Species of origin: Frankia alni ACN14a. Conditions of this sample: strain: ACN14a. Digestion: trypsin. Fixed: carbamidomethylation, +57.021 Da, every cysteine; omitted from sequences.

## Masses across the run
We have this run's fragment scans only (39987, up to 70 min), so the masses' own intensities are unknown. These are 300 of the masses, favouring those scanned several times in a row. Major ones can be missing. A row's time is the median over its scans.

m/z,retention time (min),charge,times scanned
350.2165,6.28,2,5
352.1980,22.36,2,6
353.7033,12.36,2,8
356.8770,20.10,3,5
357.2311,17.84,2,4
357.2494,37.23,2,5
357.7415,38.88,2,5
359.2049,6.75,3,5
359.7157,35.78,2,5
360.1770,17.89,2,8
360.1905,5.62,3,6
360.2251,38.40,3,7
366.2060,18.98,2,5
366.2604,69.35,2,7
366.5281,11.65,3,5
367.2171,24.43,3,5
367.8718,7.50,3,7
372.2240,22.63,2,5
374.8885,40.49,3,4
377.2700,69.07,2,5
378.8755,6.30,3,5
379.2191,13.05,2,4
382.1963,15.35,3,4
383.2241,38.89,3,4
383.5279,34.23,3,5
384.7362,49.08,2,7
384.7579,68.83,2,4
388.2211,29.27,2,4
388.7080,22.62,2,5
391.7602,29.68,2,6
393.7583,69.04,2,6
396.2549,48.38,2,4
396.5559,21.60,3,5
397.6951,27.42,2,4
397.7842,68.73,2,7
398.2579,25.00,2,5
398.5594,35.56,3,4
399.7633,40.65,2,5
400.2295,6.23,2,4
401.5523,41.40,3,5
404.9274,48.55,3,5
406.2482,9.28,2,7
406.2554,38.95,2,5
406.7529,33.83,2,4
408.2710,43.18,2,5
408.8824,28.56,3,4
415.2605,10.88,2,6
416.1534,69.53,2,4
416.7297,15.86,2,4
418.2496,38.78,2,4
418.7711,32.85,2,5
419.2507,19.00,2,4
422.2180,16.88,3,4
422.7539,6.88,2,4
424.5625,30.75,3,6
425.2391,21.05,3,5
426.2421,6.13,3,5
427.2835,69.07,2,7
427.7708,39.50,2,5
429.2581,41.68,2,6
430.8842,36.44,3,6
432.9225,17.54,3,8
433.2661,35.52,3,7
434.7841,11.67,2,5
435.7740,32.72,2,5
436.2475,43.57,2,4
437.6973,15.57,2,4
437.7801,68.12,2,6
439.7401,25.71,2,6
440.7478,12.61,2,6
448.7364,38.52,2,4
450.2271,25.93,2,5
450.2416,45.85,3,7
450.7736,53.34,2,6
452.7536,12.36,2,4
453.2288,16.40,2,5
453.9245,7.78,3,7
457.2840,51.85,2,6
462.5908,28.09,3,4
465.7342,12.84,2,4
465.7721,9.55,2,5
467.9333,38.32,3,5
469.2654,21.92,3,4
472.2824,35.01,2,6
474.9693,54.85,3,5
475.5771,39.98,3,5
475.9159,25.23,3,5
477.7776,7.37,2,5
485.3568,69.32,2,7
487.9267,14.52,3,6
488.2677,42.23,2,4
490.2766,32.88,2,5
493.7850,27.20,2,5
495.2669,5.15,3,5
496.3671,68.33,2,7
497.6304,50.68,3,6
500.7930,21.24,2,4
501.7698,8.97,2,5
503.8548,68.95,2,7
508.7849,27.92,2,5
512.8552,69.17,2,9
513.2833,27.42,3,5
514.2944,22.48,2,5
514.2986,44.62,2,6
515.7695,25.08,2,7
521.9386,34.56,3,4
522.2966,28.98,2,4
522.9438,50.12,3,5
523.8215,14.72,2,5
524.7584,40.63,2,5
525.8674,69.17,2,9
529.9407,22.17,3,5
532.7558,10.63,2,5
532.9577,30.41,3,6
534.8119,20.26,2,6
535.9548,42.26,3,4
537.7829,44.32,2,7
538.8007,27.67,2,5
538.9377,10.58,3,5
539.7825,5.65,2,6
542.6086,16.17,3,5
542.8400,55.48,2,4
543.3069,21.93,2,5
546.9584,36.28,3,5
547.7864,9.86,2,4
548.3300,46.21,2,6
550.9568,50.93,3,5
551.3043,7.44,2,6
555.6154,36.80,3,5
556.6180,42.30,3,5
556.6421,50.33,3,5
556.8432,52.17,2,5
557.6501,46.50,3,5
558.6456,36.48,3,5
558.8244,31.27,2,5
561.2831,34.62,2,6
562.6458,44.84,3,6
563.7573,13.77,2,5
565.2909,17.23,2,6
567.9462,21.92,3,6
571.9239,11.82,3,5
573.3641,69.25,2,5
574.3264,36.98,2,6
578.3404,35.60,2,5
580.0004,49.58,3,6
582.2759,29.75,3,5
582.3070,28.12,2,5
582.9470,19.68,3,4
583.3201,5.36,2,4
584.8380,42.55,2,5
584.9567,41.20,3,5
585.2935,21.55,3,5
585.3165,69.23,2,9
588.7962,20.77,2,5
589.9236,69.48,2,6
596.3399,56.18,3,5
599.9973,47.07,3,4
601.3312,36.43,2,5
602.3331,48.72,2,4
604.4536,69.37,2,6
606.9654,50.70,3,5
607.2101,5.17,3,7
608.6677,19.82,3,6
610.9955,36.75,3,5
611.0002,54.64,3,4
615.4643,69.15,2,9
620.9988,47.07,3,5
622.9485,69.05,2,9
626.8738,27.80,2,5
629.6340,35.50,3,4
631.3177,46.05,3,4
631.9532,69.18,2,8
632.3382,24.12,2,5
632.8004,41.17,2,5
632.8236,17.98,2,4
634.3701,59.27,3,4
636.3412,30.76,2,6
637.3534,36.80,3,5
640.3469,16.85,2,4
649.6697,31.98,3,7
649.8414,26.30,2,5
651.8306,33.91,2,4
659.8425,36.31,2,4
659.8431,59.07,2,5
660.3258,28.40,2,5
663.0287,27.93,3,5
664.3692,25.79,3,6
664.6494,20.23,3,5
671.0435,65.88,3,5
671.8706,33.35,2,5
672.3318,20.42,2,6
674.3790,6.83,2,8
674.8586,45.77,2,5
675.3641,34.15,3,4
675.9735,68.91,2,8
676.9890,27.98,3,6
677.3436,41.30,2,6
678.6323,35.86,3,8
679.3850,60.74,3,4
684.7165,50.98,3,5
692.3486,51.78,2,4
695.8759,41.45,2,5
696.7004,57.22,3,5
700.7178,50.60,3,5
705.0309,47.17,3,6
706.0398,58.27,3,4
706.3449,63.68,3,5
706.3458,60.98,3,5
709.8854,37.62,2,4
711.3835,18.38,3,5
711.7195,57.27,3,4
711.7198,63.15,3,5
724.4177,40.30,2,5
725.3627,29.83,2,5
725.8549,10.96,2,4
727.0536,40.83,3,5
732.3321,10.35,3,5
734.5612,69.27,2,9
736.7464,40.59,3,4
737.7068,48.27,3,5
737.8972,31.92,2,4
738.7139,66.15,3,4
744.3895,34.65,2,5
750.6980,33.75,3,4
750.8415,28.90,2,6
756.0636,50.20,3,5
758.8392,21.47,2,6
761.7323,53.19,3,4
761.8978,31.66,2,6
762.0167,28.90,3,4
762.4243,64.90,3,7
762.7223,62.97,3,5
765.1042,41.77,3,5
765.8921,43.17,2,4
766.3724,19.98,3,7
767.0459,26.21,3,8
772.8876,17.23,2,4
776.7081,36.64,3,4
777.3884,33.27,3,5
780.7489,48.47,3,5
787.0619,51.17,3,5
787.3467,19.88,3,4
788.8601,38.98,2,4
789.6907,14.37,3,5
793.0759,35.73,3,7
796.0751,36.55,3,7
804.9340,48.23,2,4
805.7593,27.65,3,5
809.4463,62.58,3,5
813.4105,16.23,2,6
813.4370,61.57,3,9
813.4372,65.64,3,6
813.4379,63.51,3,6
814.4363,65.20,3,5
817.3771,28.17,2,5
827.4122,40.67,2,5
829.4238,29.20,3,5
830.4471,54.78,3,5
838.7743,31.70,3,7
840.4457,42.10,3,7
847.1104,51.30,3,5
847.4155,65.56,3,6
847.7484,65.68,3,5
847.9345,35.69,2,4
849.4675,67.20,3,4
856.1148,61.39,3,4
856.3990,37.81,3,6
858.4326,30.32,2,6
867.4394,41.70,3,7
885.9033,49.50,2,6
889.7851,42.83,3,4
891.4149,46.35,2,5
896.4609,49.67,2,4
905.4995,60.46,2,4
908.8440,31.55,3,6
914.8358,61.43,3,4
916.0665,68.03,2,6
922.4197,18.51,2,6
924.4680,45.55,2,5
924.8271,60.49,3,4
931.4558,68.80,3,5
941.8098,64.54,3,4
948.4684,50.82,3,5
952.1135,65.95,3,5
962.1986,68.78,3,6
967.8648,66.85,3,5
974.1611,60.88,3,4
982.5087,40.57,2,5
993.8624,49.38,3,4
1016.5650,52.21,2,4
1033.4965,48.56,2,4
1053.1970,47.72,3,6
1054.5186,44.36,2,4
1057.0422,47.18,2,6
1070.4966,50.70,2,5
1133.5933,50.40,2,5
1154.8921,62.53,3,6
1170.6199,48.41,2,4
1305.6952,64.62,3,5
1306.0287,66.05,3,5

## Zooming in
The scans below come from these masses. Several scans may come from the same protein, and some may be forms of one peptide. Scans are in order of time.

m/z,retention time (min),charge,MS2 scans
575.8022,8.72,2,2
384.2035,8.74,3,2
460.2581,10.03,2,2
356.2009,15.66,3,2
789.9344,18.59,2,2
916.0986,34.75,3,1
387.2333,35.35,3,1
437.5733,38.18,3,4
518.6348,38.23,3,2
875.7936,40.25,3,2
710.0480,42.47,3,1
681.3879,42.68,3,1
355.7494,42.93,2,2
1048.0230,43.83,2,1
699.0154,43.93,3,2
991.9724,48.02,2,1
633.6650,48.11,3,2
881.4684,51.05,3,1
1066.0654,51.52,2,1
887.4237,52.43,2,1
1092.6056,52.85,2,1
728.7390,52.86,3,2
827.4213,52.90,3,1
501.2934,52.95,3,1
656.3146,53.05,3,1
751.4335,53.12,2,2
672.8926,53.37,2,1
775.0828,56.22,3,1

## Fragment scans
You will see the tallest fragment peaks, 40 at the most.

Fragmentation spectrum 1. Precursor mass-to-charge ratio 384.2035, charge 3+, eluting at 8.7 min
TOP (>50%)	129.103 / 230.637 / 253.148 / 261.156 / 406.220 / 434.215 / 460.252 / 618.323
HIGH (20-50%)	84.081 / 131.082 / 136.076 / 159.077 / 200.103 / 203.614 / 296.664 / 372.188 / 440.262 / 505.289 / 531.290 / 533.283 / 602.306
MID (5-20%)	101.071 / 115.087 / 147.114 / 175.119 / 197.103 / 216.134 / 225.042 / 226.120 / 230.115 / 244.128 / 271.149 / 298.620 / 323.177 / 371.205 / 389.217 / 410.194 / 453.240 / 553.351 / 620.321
Best hit: GRGYVSAAQNK 0.99
Ion assignments:
* 147.114 = y1
* 261.156 = y2
* 131.082 = y2^2
* 389.217 = y3
* 460.252 = y4
* 531.290 = y5
* 618.323 = y6
* 271.149 = b3
* 434.215 = b4
* 533.283 = b5
* 620.321 = b6
* 129.103 = y1-18
* 244.128 = y2-17
* 371.205 = y3-18
* 372.188 = y3-17
* 197.103 = b2-17
* 602.306 = b6-18
* 406.220 = a4
* 505.289 = a5
* 159.077 = internal SA
* 200.103 = internal AQ
* 230.115 = internal SAA
* 84.081 = immonium K-17
* 101.071 = immonium Q
* 136.076 = immonium Y

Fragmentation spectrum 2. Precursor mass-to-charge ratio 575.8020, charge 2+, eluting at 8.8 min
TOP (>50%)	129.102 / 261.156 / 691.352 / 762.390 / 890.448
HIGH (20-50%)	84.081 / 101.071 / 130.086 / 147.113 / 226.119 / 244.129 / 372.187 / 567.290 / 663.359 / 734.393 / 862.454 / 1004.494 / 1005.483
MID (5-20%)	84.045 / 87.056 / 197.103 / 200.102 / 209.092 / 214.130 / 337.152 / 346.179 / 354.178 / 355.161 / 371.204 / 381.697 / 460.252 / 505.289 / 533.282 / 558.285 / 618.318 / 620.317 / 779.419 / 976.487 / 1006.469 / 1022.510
Same neutral mass as scan 1, in a different charge state and at about the same time. Recurring here: that scan's b5, b6, y1, y2, y4 and y6.
Best hit: GRGYVSAAQNK 0.99
Ion assignments:
* 147.113 = y1
* 261.156 = y2
* 460.252 = y4
* 618.318 = y6
* 214.130 = b2
* 533.282 = b5
* 620.317 = b6
* 691.352 = b7
* 346.179 = b7^2
* 762.390 = b8
* 381.697 = b8^2
* 890.448 = b9
* 1004.494 = b10
* 129.102 = y1-18
* 130.086 = y1-17
* 244.129 = y2-17
* 371.204 = y3-18
* 372.187 = y3-17
* 197.103 = b2-17
* 505.289 = a5
* 663.359 = a7
* 734.393 = a8
* 862.454 = a9
* 567.290 = parent-17^2
* 200.102 = internal AQ
* 84.045 = immonium Q-17
* 84.081 = immonium K-17
* 87.056 = immonium N
* 101.071 = immonium Q

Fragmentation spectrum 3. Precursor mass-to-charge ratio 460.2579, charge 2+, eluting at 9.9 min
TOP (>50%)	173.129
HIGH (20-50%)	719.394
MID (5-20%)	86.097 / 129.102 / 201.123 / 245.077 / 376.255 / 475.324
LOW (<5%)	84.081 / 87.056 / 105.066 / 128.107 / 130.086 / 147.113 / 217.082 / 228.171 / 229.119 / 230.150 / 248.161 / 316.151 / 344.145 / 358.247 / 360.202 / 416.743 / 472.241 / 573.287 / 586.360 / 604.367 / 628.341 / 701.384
Best hit: SIDEVKTK 0.99
Ion assignments:
* 147.113 = y1
* 248.161 = y2
* 376.255 = y3
* 475.324 = y4
* 604.367 = y5
* 719.394 = y6
* 360.202 = y6^2
* 416.743 = y7^2
* 201.123 = b2
* 316.151 = b3
* 129.102 = y1-18
* 130.086 = y1-17
* 230.150 = y2-18
* 358.247 = y3-18
* 586.360 = y5-18
* 701.384 = y6-18
* 173.129 = a2
* 217.082 = internal DE-28
* 228.171 = internal VK
* 229.119 = internal ID
* 245.077 = internal DE
* 344.145 = internal DEV
* 472.241 = internal DEVK
* 84.081 = immonium K-17
* 86.097 = immonium L/I

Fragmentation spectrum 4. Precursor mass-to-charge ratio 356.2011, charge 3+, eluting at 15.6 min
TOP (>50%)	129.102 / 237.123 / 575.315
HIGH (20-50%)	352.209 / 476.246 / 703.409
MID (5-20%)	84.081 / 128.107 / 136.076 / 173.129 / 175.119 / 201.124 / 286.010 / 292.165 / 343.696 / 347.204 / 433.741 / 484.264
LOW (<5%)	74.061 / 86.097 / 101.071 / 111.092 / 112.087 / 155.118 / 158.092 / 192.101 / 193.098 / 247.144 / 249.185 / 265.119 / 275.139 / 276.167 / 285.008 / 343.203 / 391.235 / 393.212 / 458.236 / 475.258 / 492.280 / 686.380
Best hit: VTYKVEATR 0.99
Ion assignments:
* 175.119 = y1
* 276.167 = y2
* 347.204 = y3
* 476.246 = y4
* 575.315 = y5
* 703.409 = y6
* 352.209 = y6^2
* 433.741 = y7^2
* 484.264 = y8^2
* 201.124 = b2
* 492.280 = b4
* 158.092 = y1-17
* 458.236 = y4-18
* 686.380 = y6-17
* 343.203 = y6-18^2
* 343.696 = y6-17^2
* 475.258 = b4-17
* 173.129 = a2
* 237.123 = internal TY-28
* 265.119 = internal TY
* 292.165 = internal YK
* 391.235 = internal YKV
* 393.212 = internal TYK
* 74.061 = immonium T
* 84.081 = immonium K-17
* 112.087 = immonium R-17
* 136.076 = immonium Y

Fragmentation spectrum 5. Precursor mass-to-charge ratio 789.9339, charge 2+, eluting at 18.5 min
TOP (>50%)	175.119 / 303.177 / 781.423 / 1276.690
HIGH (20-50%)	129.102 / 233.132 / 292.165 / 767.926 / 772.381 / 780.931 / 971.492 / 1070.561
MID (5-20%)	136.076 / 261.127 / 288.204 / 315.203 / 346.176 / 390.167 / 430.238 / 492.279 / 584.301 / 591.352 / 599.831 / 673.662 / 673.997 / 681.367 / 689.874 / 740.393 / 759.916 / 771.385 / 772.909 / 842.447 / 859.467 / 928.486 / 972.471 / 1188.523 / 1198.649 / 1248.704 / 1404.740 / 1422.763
Against scan 4, this peptide measures about 512.27 Da heavier. Recurring here: that scan's b4 and y1. Shifted by that mass, divided by the ion's charge: that scan's y3 to 859.467 (y7 here), y7^2 to 689.874 (y11^2 here), y8^2 to 740.393 (y12^2 here).
Best hit: VTYKVEATRVEQR 0.99
Ion assignments:
* 175.119 = y1
* 303.177 = y2
* 859.467 = y7
* 430.238 = y7^2
* 689.874 = y11^2
* 740.393 = y12^2
* 492.279 = b4
* 591.352 = b5
* 1276.690 = b11
* 1404.740 = b12
* 842.447 = y7-17
* 971.492 = y8-17
* 1070.561 = y9-17
* 1198.649 = y10-17
* 599.831 = y10-17^2
* 681.367 = y11-17^2
* 346.176 = b3-18
* 780.931 = parent-18^2
* 781.423 = parent-17^2
* 292.165 = internal YK
* 136.076 = immonium Y

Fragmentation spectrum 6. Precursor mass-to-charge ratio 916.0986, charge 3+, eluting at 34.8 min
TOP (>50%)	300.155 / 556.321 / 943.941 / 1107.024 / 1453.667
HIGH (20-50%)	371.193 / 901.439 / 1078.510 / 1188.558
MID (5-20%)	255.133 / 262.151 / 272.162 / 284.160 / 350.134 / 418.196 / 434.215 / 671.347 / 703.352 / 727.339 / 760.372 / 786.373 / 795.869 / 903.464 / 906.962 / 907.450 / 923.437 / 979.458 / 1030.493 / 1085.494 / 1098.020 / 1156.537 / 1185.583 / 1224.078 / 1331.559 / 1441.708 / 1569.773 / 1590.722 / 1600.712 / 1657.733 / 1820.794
Best hit: DALAYGPTAPQAHPAEAGGGGADDPAAAAR 0.90
Ion assignments:
* 556.321 = y6
* 671.347 = y7
* 786.373 = y8
* 1085.494 = y13
* 1156.537 = y14
* 1453.667 = y17
* 727.339 = y17^2
* 1590.722 = y18
* 943.941 = y21^2
* 979.458 = y22^2
* 1078.510 = y24^2
* 1107.024 = y25^2
* 1188.558 = y26^2
* 1224.078 = y27^2
* 300.155 = b3
* 371.193 = b4
* 1098.020 = y25-18^2
* 272.162 = a3
* 434.215 = internal PQAH

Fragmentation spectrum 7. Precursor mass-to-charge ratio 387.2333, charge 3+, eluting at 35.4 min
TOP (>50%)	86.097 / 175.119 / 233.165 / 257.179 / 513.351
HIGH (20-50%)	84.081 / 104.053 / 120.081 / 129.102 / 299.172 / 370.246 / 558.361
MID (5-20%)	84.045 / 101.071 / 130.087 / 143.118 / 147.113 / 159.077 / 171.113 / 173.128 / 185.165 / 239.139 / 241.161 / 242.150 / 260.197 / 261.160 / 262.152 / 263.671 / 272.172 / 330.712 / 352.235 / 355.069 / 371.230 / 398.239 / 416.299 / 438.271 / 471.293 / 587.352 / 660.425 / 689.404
Best hit: TKLGAMGLQLK 0.90
Ion assignments:
* 147.113 = y1
* 260.197 = y2
* 558.361 = y5
* 689.404 = y6
* 471.293 = b5
* 129.102 = y1-18
* 130.087 = y1-17
* 370.246 = y3-18
* 371.230 = y3-17
* 242.150 = internal LGA
* 299.172 = internal GLQ
* 84.045 = immonium Q-17
* 84.081 = immonium K-17
* 86.097 = immonium L/I
* 101.071 = immonium Q
* 104.053 = immonium M

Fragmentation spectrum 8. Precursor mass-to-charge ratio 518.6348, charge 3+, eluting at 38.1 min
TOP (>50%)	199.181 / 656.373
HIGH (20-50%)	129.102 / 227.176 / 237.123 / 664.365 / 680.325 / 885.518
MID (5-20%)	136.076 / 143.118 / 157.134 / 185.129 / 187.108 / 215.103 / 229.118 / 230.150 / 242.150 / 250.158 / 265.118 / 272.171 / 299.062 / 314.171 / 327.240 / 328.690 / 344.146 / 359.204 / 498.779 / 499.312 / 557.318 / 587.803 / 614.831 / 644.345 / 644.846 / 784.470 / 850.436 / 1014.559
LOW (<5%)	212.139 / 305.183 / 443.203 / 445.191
Best hit: LIVDVETKPSISPR 0.99
Ion assignments:
* 272.171 = y2
* 359.204 = y3
* 656.373 = y6
* 328.690 = y6^2
* 784.470 = y7
* 885.518 = y8
* 1014.559 = y9
* 557.318 = y10^2
* 614.831 = y11^2
* 664.365 = y12^2
* 227.176 = b2
* 498.779 = y9-18^2
* 199.181 = a2
* 187.108 = internal VD-28
* 212.139 = internal TK-18
* 215.103 = internal VD
* 229.118 = internal VE
* 230.150 = internal TK
* 314.171 = internal VDV
* 344.146 = internal DVE
* 445.191 = internal DVET
Probable second peptide in the scan: ALGIPYDGTK [z=2] - b2 185.129, b3 242.150, y3 305.183, y6 680.325, y8 850.436

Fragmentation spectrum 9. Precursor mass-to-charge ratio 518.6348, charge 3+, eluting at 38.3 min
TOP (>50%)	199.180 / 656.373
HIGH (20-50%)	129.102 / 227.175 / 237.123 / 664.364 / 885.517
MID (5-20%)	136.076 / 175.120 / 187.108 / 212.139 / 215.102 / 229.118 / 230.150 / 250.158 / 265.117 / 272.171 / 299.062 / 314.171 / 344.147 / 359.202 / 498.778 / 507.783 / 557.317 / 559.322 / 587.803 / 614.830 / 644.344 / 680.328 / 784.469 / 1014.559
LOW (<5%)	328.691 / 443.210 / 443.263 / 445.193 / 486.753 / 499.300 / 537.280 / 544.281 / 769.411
The same precursor as scan 8 and at about the same time. The peaks in common include scan 8's y6, y6^2, y7, y8, y9, y10^2, y11^2 and y12^2.
Best hit: LIVDVETKPSISPR 0.99
Ion assignments:
* 175.120 = y1
* 272.171 = y2
* 359.202 = y3
* 559.322 = y5
* 656.373 = y6
* 328.691 = y6^2
* 784.469 = y7
* 885.517 = y8
* 443.263 = y8^2
* 1014.559 = y9
* 507.783 = y9^2
* 557.317 = y10^2
* 614.830 = y11^2
* 664.364 = y12^2
* 227.175 = b2
* 498.778 = y9-18^2
* 199.180 = a2
* 187.108 = internal VD-28
* 212.139 = internal TK-18
* 215.102 = internal VD
* 229.118 = internal VE
* 230.150 = internal TK
* 314.171 = internal VDV
* 344.147 = internal DVE
* 443.210 = internal VDVE
* 445.193 = internal DVET

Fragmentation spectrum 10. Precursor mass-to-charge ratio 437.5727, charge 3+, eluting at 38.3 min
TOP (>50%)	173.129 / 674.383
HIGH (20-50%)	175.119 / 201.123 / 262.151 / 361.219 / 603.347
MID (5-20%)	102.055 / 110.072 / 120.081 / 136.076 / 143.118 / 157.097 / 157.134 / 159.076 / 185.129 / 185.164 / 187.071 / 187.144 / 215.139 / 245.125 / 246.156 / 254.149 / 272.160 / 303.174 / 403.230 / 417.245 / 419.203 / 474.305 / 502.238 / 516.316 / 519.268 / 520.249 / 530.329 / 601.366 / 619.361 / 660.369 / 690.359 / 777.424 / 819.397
Best hit: EGIHTIGELVSR 0.99
Ion assignments:
* 175.119 = y1
* 262.151 = y2
* 361.219 = y3
* 474.305 = y4
* 603.347 = y5
* 660.369 = y6
* 187.071 = b2
* 245.125 = y2-17
* 520.249 = b5-18
* 690.359 = b7-18
* 819.397 = b8-18
* 102.055 = a1
* 159.076 = a2
* 272.160 = a3
* 187.144 = internal TI-28
* 215.139 = internal TI
* 110.072 = immonium H

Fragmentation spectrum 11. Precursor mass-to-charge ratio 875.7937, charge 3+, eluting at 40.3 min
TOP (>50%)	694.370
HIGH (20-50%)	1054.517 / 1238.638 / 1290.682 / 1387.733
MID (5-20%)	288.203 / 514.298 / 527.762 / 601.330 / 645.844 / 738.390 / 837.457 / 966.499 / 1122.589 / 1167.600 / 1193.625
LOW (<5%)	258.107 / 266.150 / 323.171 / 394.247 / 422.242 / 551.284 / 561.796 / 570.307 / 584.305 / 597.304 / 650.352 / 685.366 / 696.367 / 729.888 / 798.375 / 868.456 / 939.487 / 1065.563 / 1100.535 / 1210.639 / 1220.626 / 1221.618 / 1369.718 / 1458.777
Best hit: KQGPGEVTAADIAPPAGVEVHSPELR 0.99
Ion assignments:
* 288.203 = y2
* 514.298 = y4
* 601.330 = y5
* 738.390 = y6
* 837.457 = y7
* 966.499 = y8
* 1065.563 = y9
* 1122.589 = y10
* 561.796 = y10^2
* 1193.625 = y11
* 1290.682 = y12
* 645.844 = y12^2
* 1387.733 = y13
* 694.370 = y13^2
* 1458.777 = y14
* 729.888 = y14^2
* 597.304 = b6
* 696.367 = b7
* 868.456 = b9
* 939.487 = b10
* 1054.517 = b11
* 527.762 = b11^2
* 1167.600 = b12
* 584.305 = b12^2
* 1238.638 = b13
* 1369.718 = y13-18
* 685.366 = y13-18^2
* 1220.626 = b13-18
* 1221.618 = b13-17
* 1210.639 = a13
* 258.107 = internal AAD
* 266.150 = internal APP
* 323.171 = internal PPAG
* 422.242 = internal PPAGV
* 551.284 = internal PPAGVE

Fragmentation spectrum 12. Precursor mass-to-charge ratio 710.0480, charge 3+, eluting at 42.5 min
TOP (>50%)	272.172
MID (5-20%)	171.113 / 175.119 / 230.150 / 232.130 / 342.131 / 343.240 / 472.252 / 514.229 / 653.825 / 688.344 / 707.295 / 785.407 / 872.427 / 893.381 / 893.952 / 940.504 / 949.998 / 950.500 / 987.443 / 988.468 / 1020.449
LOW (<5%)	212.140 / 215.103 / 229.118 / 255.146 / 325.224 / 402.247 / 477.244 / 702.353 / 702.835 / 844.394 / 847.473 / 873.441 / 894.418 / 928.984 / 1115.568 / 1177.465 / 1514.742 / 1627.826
Best hit: TKLGAMGLQLKDSPPGFDPR 0.90
Ion assignments:
* 175.119 = y1
* 272.172 = y2
* 688.344 = y6
* 785.407 = y7
* 872.427 = y8
* 987.443 = y9
* 1115.568 = y10
* 949.998 = y18^2
* 230.150 = b2
* 343.240 = b3
* 928.984 = b18^2
* 255.146 = y2-17
* 212.140 = b2-18
* 325.224 = b3-18
* 171.113 = internal LG
* 514.229 = internal PPGFD
* 950.500 = y18^2 iso1

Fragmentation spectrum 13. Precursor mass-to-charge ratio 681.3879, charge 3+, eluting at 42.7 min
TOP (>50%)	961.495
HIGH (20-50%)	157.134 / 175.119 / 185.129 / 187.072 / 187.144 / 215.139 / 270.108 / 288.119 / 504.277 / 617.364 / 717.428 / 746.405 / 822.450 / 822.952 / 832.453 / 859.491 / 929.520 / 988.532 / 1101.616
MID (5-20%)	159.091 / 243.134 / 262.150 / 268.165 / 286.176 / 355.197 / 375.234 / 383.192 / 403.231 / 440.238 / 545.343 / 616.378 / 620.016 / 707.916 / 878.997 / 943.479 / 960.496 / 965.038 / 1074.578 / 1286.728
Best hit: LATLNDKGKLEIELTVER 0.99
Ion assignments:
* 175.119 = y1
* 403.231 = y3
* 504.277 = y4
* 617.364 = y5
* 746.405 = y6
* 859.491 = y7
* 988.532 = y8
* 1101.616 = y9
* 1286.728 = y11
* 707.916 = y12^2
* 822.450 = y14^2
* 878.997 = y15^2
* 929.520 = y16^2
* 620.016 = y16^3
* 965.038 = y17^2
* 185.129 = b2
* 286.176 = b3
* 268.165 = b3-18
* 157.134 = a2
* 187.144 = internal TL-28
* 215.139 = internal TL
* 243.134 = internal LE
* 822.952 = y14^2 iso1
Probable second peptide in the scan: GETIEDTAAVLSR [z=2] - b2 187.072, y2 262.150, b3 288.119, y3 375.234, y5 545.343, y6 616.378, y7 717.428, y8 832.453, y9 961.495, y10 1074.578

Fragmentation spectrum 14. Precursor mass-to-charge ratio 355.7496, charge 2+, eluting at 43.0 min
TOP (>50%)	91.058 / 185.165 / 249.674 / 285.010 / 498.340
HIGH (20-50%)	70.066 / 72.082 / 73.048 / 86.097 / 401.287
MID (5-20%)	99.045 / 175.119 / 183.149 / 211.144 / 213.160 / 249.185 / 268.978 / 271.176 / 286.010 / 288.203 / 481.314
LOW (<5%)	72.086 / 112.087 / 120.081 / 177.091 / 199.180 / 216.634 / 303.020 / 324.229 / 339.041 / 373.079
Best hit: no peptide assigned

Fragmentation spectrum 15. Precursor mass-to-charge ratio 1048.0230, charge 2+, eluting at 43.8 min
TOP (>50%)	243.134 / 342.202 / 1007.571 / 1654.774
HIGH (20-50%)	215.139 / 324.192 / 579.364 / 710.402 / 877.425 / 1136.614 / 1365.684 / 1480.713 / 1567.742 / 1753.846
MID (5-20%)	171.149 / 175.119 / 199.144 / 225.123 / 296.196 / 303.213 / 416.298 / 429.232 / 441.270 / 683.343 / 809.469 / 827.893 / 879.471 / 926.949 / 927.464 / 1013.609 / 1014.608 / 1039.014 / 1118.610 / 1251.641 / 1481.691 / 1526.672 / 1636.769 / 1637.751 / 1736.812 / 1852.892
Best hit: ELVVSSDNDEPTVMYLRK 0.99
Ion assignments:
* 303.213 = y2
* 416.298 = y3
* 579.364 = y4
* 710.402 = y5
* 809.469 = y6
* 1007.571 = y8
* 1136.614 = y9
* 1251.641 = y10
* 1365.684 = y11
* 683.343 = y11^2
* 1480.713 = y12
* 1567.742 = y13
* 1654.774 = y14
* 827.893 = y14^2
* 1753.846 = y15
* 877.425 = y15^2
* 243.134 = b2
* 342.202 = b3
* 441.270 = b4
* 1118.610 = y9-18
* 1636.769 = y14-18
* 1637.751 = y14-17
* 1736.812 = y15-17
* 225.123 = b2-18
* 324.192 = b3-18
* 215.139 = a2
* 1039.014 = parent-18^2
* 171.149 = internal VV-28
* 199.144 = internal VV

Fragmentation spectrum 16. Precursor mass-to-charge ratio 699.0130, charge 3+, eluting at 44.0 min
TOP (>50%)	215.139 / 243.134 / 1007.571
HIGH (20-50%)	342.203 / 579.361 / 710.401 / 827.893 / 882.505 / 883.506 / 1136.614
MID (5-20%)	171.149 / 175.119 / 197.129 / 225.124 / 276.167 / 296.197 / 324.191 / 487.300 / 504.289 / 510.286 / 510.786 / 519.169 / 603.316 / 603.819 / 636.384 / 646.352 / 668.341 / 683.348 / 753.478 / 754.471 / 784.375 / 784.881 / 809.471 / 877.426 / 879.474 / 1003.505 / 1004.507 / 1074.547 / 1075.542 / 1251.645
The same neutral mass as scan 15, at another charge and at about the same time. Shared peaks include that scan's y5, y6, y8, y9, y10, y11^2, y14^2 and y15^2.
Best hit: ELVVSSDNDEPTVMYLRK 0.90
Ion assignments:
* 579.361 = y4
* 710.401 = y5
* 809.471 = y6
* 1007.571 = y8
* 504.289 = y8^2
* 1136.614 = y9
* 1251.645 = y10
* 683.348 = y11^2
* 784.375 = y13^2
* 827.893 = y14^2
* 877.426 = y15^2
* 243.134 = b2
* 342.203 = b3
* 225.124 = b2-18
* 324.191 = b3-18
* 215.139 = a2
* 784.881 = y13^2 iso1
Probable second peptide in the scan: RLAAVIEEHADELGLAETR [z=3] - y1 175.119, y2 276.167, y6 646.352, b8 882.505, y9 1003.505, y10 1074.547

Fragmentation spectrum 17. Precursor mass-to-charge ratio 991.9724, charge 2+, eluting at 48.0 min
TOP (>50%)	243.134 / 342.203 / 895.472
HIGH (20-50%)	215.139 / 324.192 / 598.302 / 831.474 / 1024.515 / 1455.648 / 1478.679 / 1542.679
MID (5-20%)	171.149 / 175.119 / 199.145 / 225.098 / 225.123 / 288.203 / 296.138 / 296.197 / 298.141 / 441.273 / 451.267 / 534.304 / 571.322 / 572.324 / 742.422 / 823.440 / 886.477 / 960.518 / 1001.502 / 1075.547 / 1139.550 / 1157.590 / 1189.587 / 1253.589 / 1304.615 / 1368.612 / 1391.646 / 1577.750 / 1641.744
Against scan 16, the neutral mass is about 112.09 Da lighter. Recurring here: scan 16's b2 and b3. Moved by the same mass: that scan's y5 to 598.302 (y4 here), y8 to 895.472 (y7 here), y9 to 1024.515 (y8 here), y10 to 1139.550 (y9 here).
Best hit: ELVVSSDNDEPTVM[+15.9949]YLR 0.99
Ion assignments:
* 175.119 = y1
* 288.203 = y2
* 451.267 = y3
* 598.302 = y4
* 895.472 = y7
* 1024.515 = y8
* 1139.550 = y9
* 1253.589 = y10
* 1368.612 = y11
* 1455.648 = y12
* 1542.679 = y13
* 1641.744 = y14
* 243.134 = b2
* 342.203 = b3
* 441.273 = b4
* 534.304 = y4-64
* 831.474 = y7-64
* 960.518 = y8-64
* 1075.547 = y9-64
* 1189.587 = y10-64
* 1304.615 = y11-64
* 1391.646 = y12-64
* 1478.679 = y13-64
* 1577.750 = y14-64
* 225.123 = b2-18
* 324.192 = b3-18
* 215.139 = a2
* 171.149 = internal VV-28
* 199.145 = internal VV

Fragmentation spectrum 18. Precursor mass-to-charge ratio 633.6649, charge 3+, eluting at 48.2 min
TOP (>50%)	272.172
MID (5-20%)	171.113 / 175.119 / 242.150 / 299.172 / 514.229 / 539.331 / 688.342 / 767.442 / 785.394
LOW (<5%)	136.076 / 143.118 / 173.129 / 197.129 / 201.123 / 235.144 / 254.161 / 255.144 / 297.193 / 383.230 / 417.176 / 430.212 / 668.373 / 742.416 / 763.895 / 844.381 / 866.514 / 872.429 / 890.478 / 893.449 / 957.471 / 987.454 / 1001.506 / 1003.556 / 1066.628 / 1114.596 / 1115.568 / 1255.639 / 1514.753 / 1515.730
Against scan 12, the neutral mass is about 229.15 Da lighter. Shared peaks include that scan's y1, y2, y6, y7, y8 and y9.
Best hit: LGAMGLQLKDSPPGFDPR 0.99
Ion assignments:
* 175.119 = y1
* 272.172 = y2
* 688.342 = y6
* 785.394 = y7
* 872.429 = y8
* 987.454 = y9
* 763.895 = y14^2
* 893.449 = y17^2
* 171.113 = b2
* 242.150 = b3
* 430.212 = b5
* 1114.596 = b11
* 254.161 = y2-18
* 255.144 = y2-17
* 143.118 = a2
* 299.172 = internal GLQ
* 417.176 = internal PGFD
* 514.229 = internal PPGFD

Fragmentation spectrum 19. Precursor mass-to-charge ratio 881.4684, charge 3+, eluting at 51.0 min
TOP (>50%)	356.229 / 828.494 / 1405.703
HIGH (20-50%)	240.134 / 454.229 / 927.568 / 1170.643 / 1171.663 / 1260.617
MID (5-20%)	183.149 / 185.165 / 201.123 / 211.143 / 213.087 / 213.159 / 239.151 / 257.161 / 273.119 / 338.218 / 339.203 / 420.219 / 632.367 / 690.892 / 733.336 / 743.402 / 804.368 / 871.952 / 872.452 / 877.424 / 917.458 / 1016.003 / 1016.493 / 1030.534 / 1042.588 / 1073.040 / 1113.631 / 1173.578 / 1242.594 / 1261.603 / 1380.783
Best hit: VLPAHPM[+15.9949]DPQASPLGADVPVLVGSTR at M+2 0.85
Ion assignments:
* 420.219 = y4
* 632.367 = y6
* 828.494 = y8
* 927.568 = y9
* 1042.588 = y10
* 1113.631 = y11
* 1170.643 = y12
* 1380.783 = y14
* 690.892 = y14^2
* 213.159 = b2
* 877.424 = b8
* 1173.578 = b11
* 1260.617 = b12
* 1242.594 = b12-18
* 185.165 = a2
* 183.149 = internal LP-28
* 211.143 = internal LP
* 213.087 = internal DP
* 339.203 = internal PLGA
* 454.229 = internal PLGAD

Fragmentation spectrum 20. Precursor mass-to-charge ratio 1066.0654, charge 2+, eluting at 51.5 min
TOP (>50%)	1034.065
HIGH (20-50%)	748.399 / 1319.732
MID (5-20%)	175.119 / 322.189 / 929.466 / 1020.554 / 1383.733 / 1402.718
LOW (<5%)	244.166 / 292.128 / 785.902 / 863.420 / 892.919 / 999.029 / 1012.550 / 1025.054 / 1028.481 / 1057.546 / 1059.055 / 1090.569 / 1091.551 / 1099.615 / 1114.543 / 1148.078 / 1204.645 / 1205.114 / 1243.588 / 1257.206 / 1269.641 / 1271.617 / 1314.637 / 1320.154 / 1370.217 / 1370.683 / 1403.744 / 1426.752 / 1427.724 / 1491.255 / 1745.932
Best hit: M[+15.9949]LIAQRPTLVEDPISEFR 0.90
Ion assignments:
* 175.119 = y1
* 322.189 = y2
* 748.399 = y6
* 863.420 = y7
* 1091.551 = y9
* 1402.718 = y12
* 1383.733 = b12
* 1319.732 = b12-64
* 1034.065 = parent-64^2
* 1057.546 = parent-17^2

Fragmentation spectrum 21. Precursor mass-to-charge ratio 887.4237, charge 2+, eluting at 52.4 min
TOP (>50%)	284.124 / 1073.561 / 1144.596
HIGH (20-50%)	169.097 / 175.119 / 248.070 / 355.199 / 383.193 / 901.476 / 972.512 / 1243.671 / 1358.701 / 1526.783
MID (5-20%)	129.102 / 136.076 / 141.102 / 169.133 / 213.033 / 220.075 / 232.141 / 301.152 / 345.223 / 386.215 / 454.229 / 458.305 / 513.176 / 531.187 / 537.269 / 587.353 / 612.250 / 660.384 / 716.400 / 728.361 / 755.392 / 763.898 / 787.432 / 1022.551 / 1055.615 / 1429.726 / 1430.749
Best hit: SCPADVATANAEELLGR 0.99
Ion assignments:
* 175.119 = y1
* 232.141 = y2
* 345.223 = y3
* 458.305 = y4
* 587.353 = y5
* 716.400 = y6
* 787.432 = y7
* 901.476 = y8
* 972.512 = y9
* 1073.561 = y10
* 1144.596 = y11
* 1243.671 = y12
* 1358.701 = y13
* 1429.726 = y14
* 1526.783 = y15
* 763.898 = y15^2
* 248.070 = b2
* 531.187 = b5
* 513.176 = b5-18
* 612.250 = b6-18
* 220.075 = a2
* 141.102 = internal PA-28
* 169.097 = internal PA
* 284.124 = internal PAD
* 383.193 = internal PADV
* 454.229 = internal PADVA

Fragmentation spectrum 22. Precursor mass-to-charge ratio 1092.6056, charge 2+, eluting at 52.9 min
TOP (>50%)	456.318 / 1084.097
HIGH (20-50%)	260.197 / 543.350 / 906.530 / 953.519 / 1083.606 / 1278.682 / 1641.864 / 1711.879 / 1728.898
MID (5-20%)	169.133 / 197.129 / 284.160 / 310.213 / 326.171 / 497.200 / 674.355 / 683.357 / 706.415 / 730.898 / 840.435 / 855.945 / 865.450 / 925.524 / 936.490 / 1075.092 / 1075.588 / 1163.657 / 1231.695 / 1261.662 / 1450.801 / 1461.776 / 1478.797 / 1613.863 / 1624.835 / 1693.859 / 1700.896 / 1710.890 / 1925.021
Best hit: QAGQEIGRIPIDSIYSPVLK 0.90
Ion assignments:
* 260.197 = y2
* 456.318 = y4
* 543.350 = y5
* 706.415 = y6
* 906.530 = y8
* 1231.695 = y11
* 840.435 = b8
* 953.519 = b9
* 1163.657 = b11
* 1278.682 = b12
* 683.357 = b13^2
* 1478.797 = b14
* 1641.864 = b15
* 1728.898 = b16
* 1925.021 = b18
* 497.200 = b5-17
* 936.490 = b9-17
* 1261.662 = b12-17
* 674.355 = b13-18^2
* 1461.776 = b14-17
* 730.898 = b14-18^2
* 1624.835 = b15-17
* 1710.890 = b16-18
* 1711.879 = b16-17
* 855.945 = b16-18^2
* 925.524 = a9
* 1450.801 = a14
* 1613.863 = a15
* 1700.896 = a16
* 1083.606 = parent-18^2
* 1084.097 = parent-17^2
* 169.133 = internal PV-28
* 197.129 = internal PV
* 284.160 = internal SPV
* 310.213 = internal PVL
* 326.171 = internal PID

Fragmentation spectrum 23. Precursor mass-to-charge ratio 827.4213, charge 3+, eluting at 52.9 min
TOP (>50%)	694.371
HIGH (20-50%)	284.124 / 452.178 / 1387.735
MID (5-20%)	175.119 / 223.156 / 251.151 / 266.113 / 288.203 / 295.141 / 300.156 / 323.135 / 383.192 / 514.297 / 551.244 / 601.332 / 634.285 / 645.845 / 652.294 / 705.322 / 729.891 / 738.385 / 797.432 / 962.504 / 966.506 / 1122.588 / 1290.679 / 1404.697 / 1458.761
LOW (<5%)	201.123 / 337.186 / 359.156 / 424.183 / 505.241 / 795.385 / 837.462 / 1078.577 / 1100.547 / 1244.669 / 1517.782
Compared with scan 11, the neutral mass is about 145.12 Da lighter. Recurring here: scan 11's y8, y10, y12, y12^2, y13, y13^2, y14 and y14^2. Shifted by that mass: scan 11's b6 to 452.178 (b5 here), b7 to 551.244 (b6 here).
Best hit: [-17.0265]-QGPGEVTAADIAPPAGVEVHSPELR 0.99
Ion assignments:
* 175.119 = y1
* 288.203 = y2
* 514.297 = y4
* 601.332 = y5
* 738.385 = y6
* 837.462 = y7
* 966.506 = y8
* 1122.588 = y10
* 1290.679 = y12
* 645.845 = y12^2
* 1387.735 = y13
* 694.371 = y13^2
* 1458.761 = y14
* 729.891 = y14^2
* 266.113 = b3
* 323.135 = b4
* 452.178 = b5
* 551.244 = b6
* 652.294 = b7
* 634.285 = b7-18
* 705.322 = b8-18
* 295.141 = a4
* 424.183 = a5
* 201.123 = internal VT
* 284.124 = internal PGE
* 300.156 = internal ADI
* 337.186 = internal APPA
* 359.156 = internal TAAD
* 383.192 = internal PGEV

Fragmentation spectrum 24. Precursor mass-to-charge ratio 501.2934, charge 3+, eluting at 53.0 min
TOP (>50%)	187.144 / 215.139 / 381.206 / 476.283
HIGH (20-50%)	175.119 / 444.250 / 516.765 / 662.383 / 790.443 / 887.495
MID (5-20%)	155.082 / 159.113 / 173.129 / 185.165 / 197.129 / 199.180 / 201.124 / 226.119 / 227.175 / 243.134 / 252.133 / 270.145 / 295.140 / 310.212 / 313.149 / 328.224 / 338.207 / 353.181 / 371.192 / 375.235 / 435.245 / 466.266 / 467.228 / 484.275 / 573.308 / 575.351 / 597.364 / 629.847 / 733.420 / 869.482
Best hit: TLLSSIPGASVTSIR 0.99
Ion assignments:
* 175.119 = y1
* 375.235 = y3
* 476.283 = y4
* 575.351 = y5
* 662.383 = y6
* 733.420 = y7
* 790.443 = y8
* 887.495 = y9
* 444.250 = y9^2
* 215.139 = b2
* 328.224 = b3
* 869.482 = y9-18
* 435.245 = y9-18^2
* 197.129 = b2-18
* 310.212 = b3-18
* 484.275 = b5-18
* 597.364 = b6-18
* 187.144 = a2
* 155.082 = internal PG
* 173.129 = internal LS-28
* 199.180 = internal LL-28
* 201.124 = internal LS
* 226.119 = internal PGA
* 227.175 = internal LL
* 313.149 = internal PGAS

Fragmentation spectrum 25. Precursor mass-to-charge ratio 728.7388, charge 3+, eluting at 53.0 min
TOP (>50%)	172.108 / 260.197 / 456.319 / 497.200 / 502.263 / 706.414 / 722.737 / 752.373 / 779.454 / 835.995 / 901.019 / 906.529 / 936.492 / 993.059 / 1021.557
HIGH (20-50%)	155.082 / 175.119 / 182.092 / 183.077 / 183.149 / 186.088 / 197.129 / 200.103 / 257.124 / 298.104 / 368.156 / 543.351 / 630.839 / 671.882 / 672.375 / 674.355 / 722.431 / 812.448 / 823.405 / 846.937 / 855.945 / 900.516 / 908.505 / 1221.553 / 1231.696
Same neutral mass as scan 22, at another charge and at about the same time. Shared peaks include that scan's y2, y4, y5, y6, y8 and y11.
Best hit: QAGQEIGRIPIDSIYSPVLK 0.99
Ion assignments:
* 260.197 = y2
* 456.319 = y4
* 543.351 = y5
* 706.414 = y6
* 906.529 = y8
* 1021.557 = y9
* 1231.696 = y11
* 779.454 = y14^2
* 835.995 = y15^2
* 900.516 = y16^2
* 993.059 = y18^2
* 200.103 = b2
* 257.124 = b3
* 182.092 = b2-18
* 183.077 = b2-17
* 368.156 = b4-17
* 497.200 = b5-17
* 823.405 = b8-17
* 936.492 = b9-17
* 630.839 = b12-18^2
* 674.355 = b13-18^2
* 855.945 = b16-18^2
* 172.108 = a2
* 722.737 = parent-18^3
* 186.088 = internal GQ
* 197.129 = internal PV
* 901.019 = y16^2 iso1

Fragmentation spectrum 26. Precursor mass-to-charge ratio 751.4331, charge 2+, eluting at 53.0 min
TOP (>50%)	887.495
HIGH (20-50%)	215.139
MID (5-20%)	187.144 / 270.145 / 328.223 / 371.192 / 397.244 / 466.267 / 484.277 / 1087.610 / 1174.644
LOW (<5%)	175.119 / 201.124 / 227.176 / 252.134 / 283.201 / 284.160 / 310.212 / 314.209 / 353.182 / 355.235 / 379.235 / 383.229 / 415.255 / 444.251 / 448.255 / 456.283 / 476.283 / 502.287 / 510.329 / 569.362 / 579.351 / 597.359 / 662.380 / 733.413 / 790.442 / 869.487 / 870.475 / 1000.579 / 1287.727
The same neutral mass as scan 24, in a different charge state and at about the same time. Recurring here: scan 24's b3, y1, y4, y6, y7, y8, y9 and y9^2.
Best hit: TLLSSIPGASVTSIR 0.99
Ion assignments:
* 175.119 = y1
* 476.283 = y4
* 662.380 = y6
* 733.413 = y7
* 790.442 = y8
* 887.495 = y9
* 444.251 = y9^2
* 1000.579 = y10
* 1087.610 = y11
* 1174.644 = y12
* 1287.727 = y13
* 215.139 = b2
* 328.223 = b3
* 415.255 = b4
* 502.287 = b5
* 869.487 = y9-18
* 870.475 = y9-17
* 310.212 = b3-18
* 397.244 = b4-18
* 484.277 = b5-18
* 597.359 = b6-18
* 187.144 = a2
* 201.124 = internal LS
* 227.176 = internal LL
* 314.209 = internal LLS

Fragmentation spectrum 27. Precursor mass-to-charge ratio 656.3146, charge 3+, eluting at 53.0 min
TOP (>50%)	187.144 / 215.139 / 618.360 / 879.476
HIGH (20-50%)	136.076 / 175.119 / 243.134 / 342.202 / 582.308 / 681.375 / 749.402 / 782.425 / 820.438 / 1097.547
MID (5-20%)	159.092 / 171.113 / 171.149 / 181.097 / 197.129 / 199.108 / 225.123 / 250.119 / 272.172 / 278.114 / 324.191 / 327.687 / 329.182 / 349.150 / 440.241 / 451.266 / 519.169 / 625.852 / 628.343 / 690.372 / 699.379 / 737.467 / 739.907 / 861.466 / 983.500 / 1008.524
Relative to scan 17, this peptide measures about 16.01 Da lighter. Shared peaks include that scan's b2, b3, y1 and y3. Moved by the same mass: that scan's y4 to 582.308, y7 to 879.476, y8 to 1008.524.
Best hit: ELVVSSDNDEPTVMYLR 0.90
Ion assignments:
* 175.119 = y1
* 451.266 = y3
* 582.308 = y4
* 681.375 = y5
* 782.425 = y6
* 879.476 = y7
* 440.241 = y7^2
* 1008.524 = y8
* 243.134 = b2
* 342.202 = b3
* 861.466 = y7-18
* 225.123 = b2-18
* 324.191 = b3-18
* 215.139 = a2
* 171.113 = internal PT-28
* 181.097 = internal PT-18
* 199.108 = internal PT
* 136.076 = immonium Y

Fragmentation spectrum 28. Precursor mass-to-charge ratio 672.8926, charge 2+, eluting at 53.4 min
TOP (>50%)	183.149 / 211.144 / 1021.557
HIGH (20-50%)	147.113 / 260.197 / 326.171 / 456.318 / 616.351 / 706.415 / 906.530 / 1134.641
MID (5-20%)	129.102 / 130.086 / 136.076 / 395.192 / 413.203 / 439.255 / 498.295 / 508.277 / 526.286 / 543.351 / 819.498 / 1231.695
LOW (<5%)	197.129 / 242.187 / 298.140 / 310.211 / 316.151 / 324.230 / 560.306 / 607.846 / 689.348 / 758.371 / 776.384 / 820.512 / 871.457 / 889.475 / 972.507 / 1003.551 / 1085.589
Compared with scan 25, the neutral mass is about 839.42 Da lighter. Recurring here: that scan's y2, y4, y5, y6, y8, y9 and y11.
Best hit: IPIDSIYSPVLK 0.99
Ion assignments:
* 147.113 = y1
* 260.197 = y2
* 456.318 = y4
* 543.351 = y5
* 706.415 = y6
* 819.498 = y7
* 906.530 = y8
* 1021.557 = y9
* 1134.641 = y10
* 1231.695 = y11
* 616.351 = y11^2
* 211.144 = b2
* 324.230 = b3
* 439.255 = b4
* 526.286 = b5
* 889.475 = b8
* 1085.589 = b10
* 129.102 = y1-18
* 130.086 = y1-17
* 242.187 = y2-18
* 1003.551 = y9-18
* 508.277 = b5-18
* 871.457 = b8-18
* 183.149 = a2
* 498.295 = a5
* 197.129 = internal PV
* 298.140 = internal IDS-18
* 310.211 = internal PVL
* 316.151 = internal IDS
* 326.171 = internal PID
* 413.203 = internal PIDS
* 689.348 = internal PIDSIY
* 136.076 = immonium Y

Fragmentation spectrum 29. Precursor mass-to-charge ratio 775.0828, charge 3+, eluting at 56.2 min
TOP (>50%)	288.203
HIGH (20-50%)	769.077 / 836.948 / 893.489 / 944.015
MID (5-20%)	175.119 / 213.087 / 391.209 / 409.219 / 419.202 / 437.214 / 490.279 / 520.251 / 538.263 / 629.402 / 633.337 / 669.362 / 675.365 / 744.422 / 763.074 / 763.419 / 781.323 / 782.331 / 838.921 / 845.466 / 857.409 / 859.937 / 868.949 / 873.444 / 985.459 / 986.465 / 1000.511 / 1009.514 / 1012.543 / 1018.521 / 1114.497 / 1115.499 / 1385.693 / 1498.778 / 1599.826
Best hit: EGIHTIGELVSRSEADLLDIR 0.90
Ion assignments:
* 175.119 = y1
* 288.203 = y2
* 629.402 = y5
* 744.422 = y6
* 836.948 = y15^2
* 893.489 = y16^2
* 944.015 = y17^2
* 1012.543 = y18^2
* 675.365 = y18^3
* 437.214 = b4
* 538.263 = b5
* 1018.521 = b19^2
* 520.251 = b5-18
* 633.337 = b6-18
* 838.921 = b16-18^2
* 1009.514 = b19-18^2
* 409.219 = a4
* 769.077 = parent-18^3

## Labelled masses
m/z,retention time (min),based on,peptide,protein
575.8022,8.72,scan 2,GRGYVSAAQNK,rpoA
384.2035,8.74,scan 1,GRGYVSAAQNK,rpoA
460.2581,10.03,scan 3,SIDEVKTK,rpoA
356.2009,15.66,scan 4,VTYKVEATR,rpoA
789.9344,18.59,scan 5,VTYKVEATRVEQR,rpoA
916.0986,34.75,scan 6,DALAYGPTAPQAHPAEAGGGGADDPAAAAR,Carboxylic ester hydrolase (Q0RTV2)
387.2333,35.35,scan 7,TKLGAMGLQLK,rpoA
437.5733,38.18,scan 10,EGIHTIGELVSR,rpoA
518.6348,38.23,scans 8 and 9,LIVDVETKPSISPR,rpoA
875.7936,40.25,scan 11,KQGPGEVTAADIAPPAGVEVHSPELR,rpoA
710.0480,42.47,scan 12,TKLGAMGLQLKDSPPGFDPR,rpoA
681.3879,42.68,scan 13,LATLNDKGKLEIELTVER,rpoA
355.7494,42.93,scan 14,unlabelled,-
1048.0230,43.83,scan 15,ELVVSSDNDEPTVMYLRK,rpoA
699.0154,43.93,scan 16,ELVVSSDNDEPTVMYLRK,rpoA
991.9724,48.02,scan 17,ELVVSSDNDEPTVM[+15.9949]YLR,rpoA
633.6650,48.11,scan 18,LGAMGLQLKDSPPGFDPR,rpoA
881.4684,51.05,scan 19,VLPAHPM[+15.9949]DPQASPLGADVPVLVGSTR at M+2,Carboxylic ester hydrolase (Q0RTV2)
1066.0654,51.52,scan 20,M[+15.9949]LIAQRPTLVEDPISEFR,rpoA
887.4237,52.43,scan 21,SCPADVATANAEELLGR,Carboxylic ester hydrolase (Q0RTV2)
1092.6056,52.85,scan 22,QAGQEIGRIPIDSIYSPVLK,rpoA
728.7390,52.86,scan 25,QAGQEIGRIPIDSIYSPVLK,rpoA
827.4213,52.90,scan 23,[-17.0265]-QGPGEVTAADIAPPAGVEVHSPELR,rpoA
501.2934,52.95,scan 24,TLLSSIPGASVTSIR,rpoA
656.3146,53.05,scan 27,ELVVSSDNDEPTVMYLR,rpoA
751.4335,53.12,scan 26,TLLSSIPGASVTSIR,rpoA
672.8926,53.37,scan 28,IPIDSIYSPVLK,rpoA
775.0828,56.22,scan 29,EGIHTIGELVSRSEADLLDIR,rpoA

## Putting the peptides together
- Scans 1, 2, 3, 4, 5, 7, 8, 9, 10, 11, 12, 13, 15, 16, 17, 18, 20, 22, 23, 24, 25, 26, 27, 28 and 29: 19 peptides of DNA-directed RNA polymerase subunit alpha (rpoA, Q0RRP3). These scans cover residues 1-18, 41-55, 82-186, 192-205, 267-287 and 293-318 of its 349 residues.
- Scans 6, 19 and 21: 3 peptides of Carboxylic ester hydrolase (FRAAL0320, Q0RTV2). These scans cover residues 33-62, 227-243 and 297-322 of its 511 residues.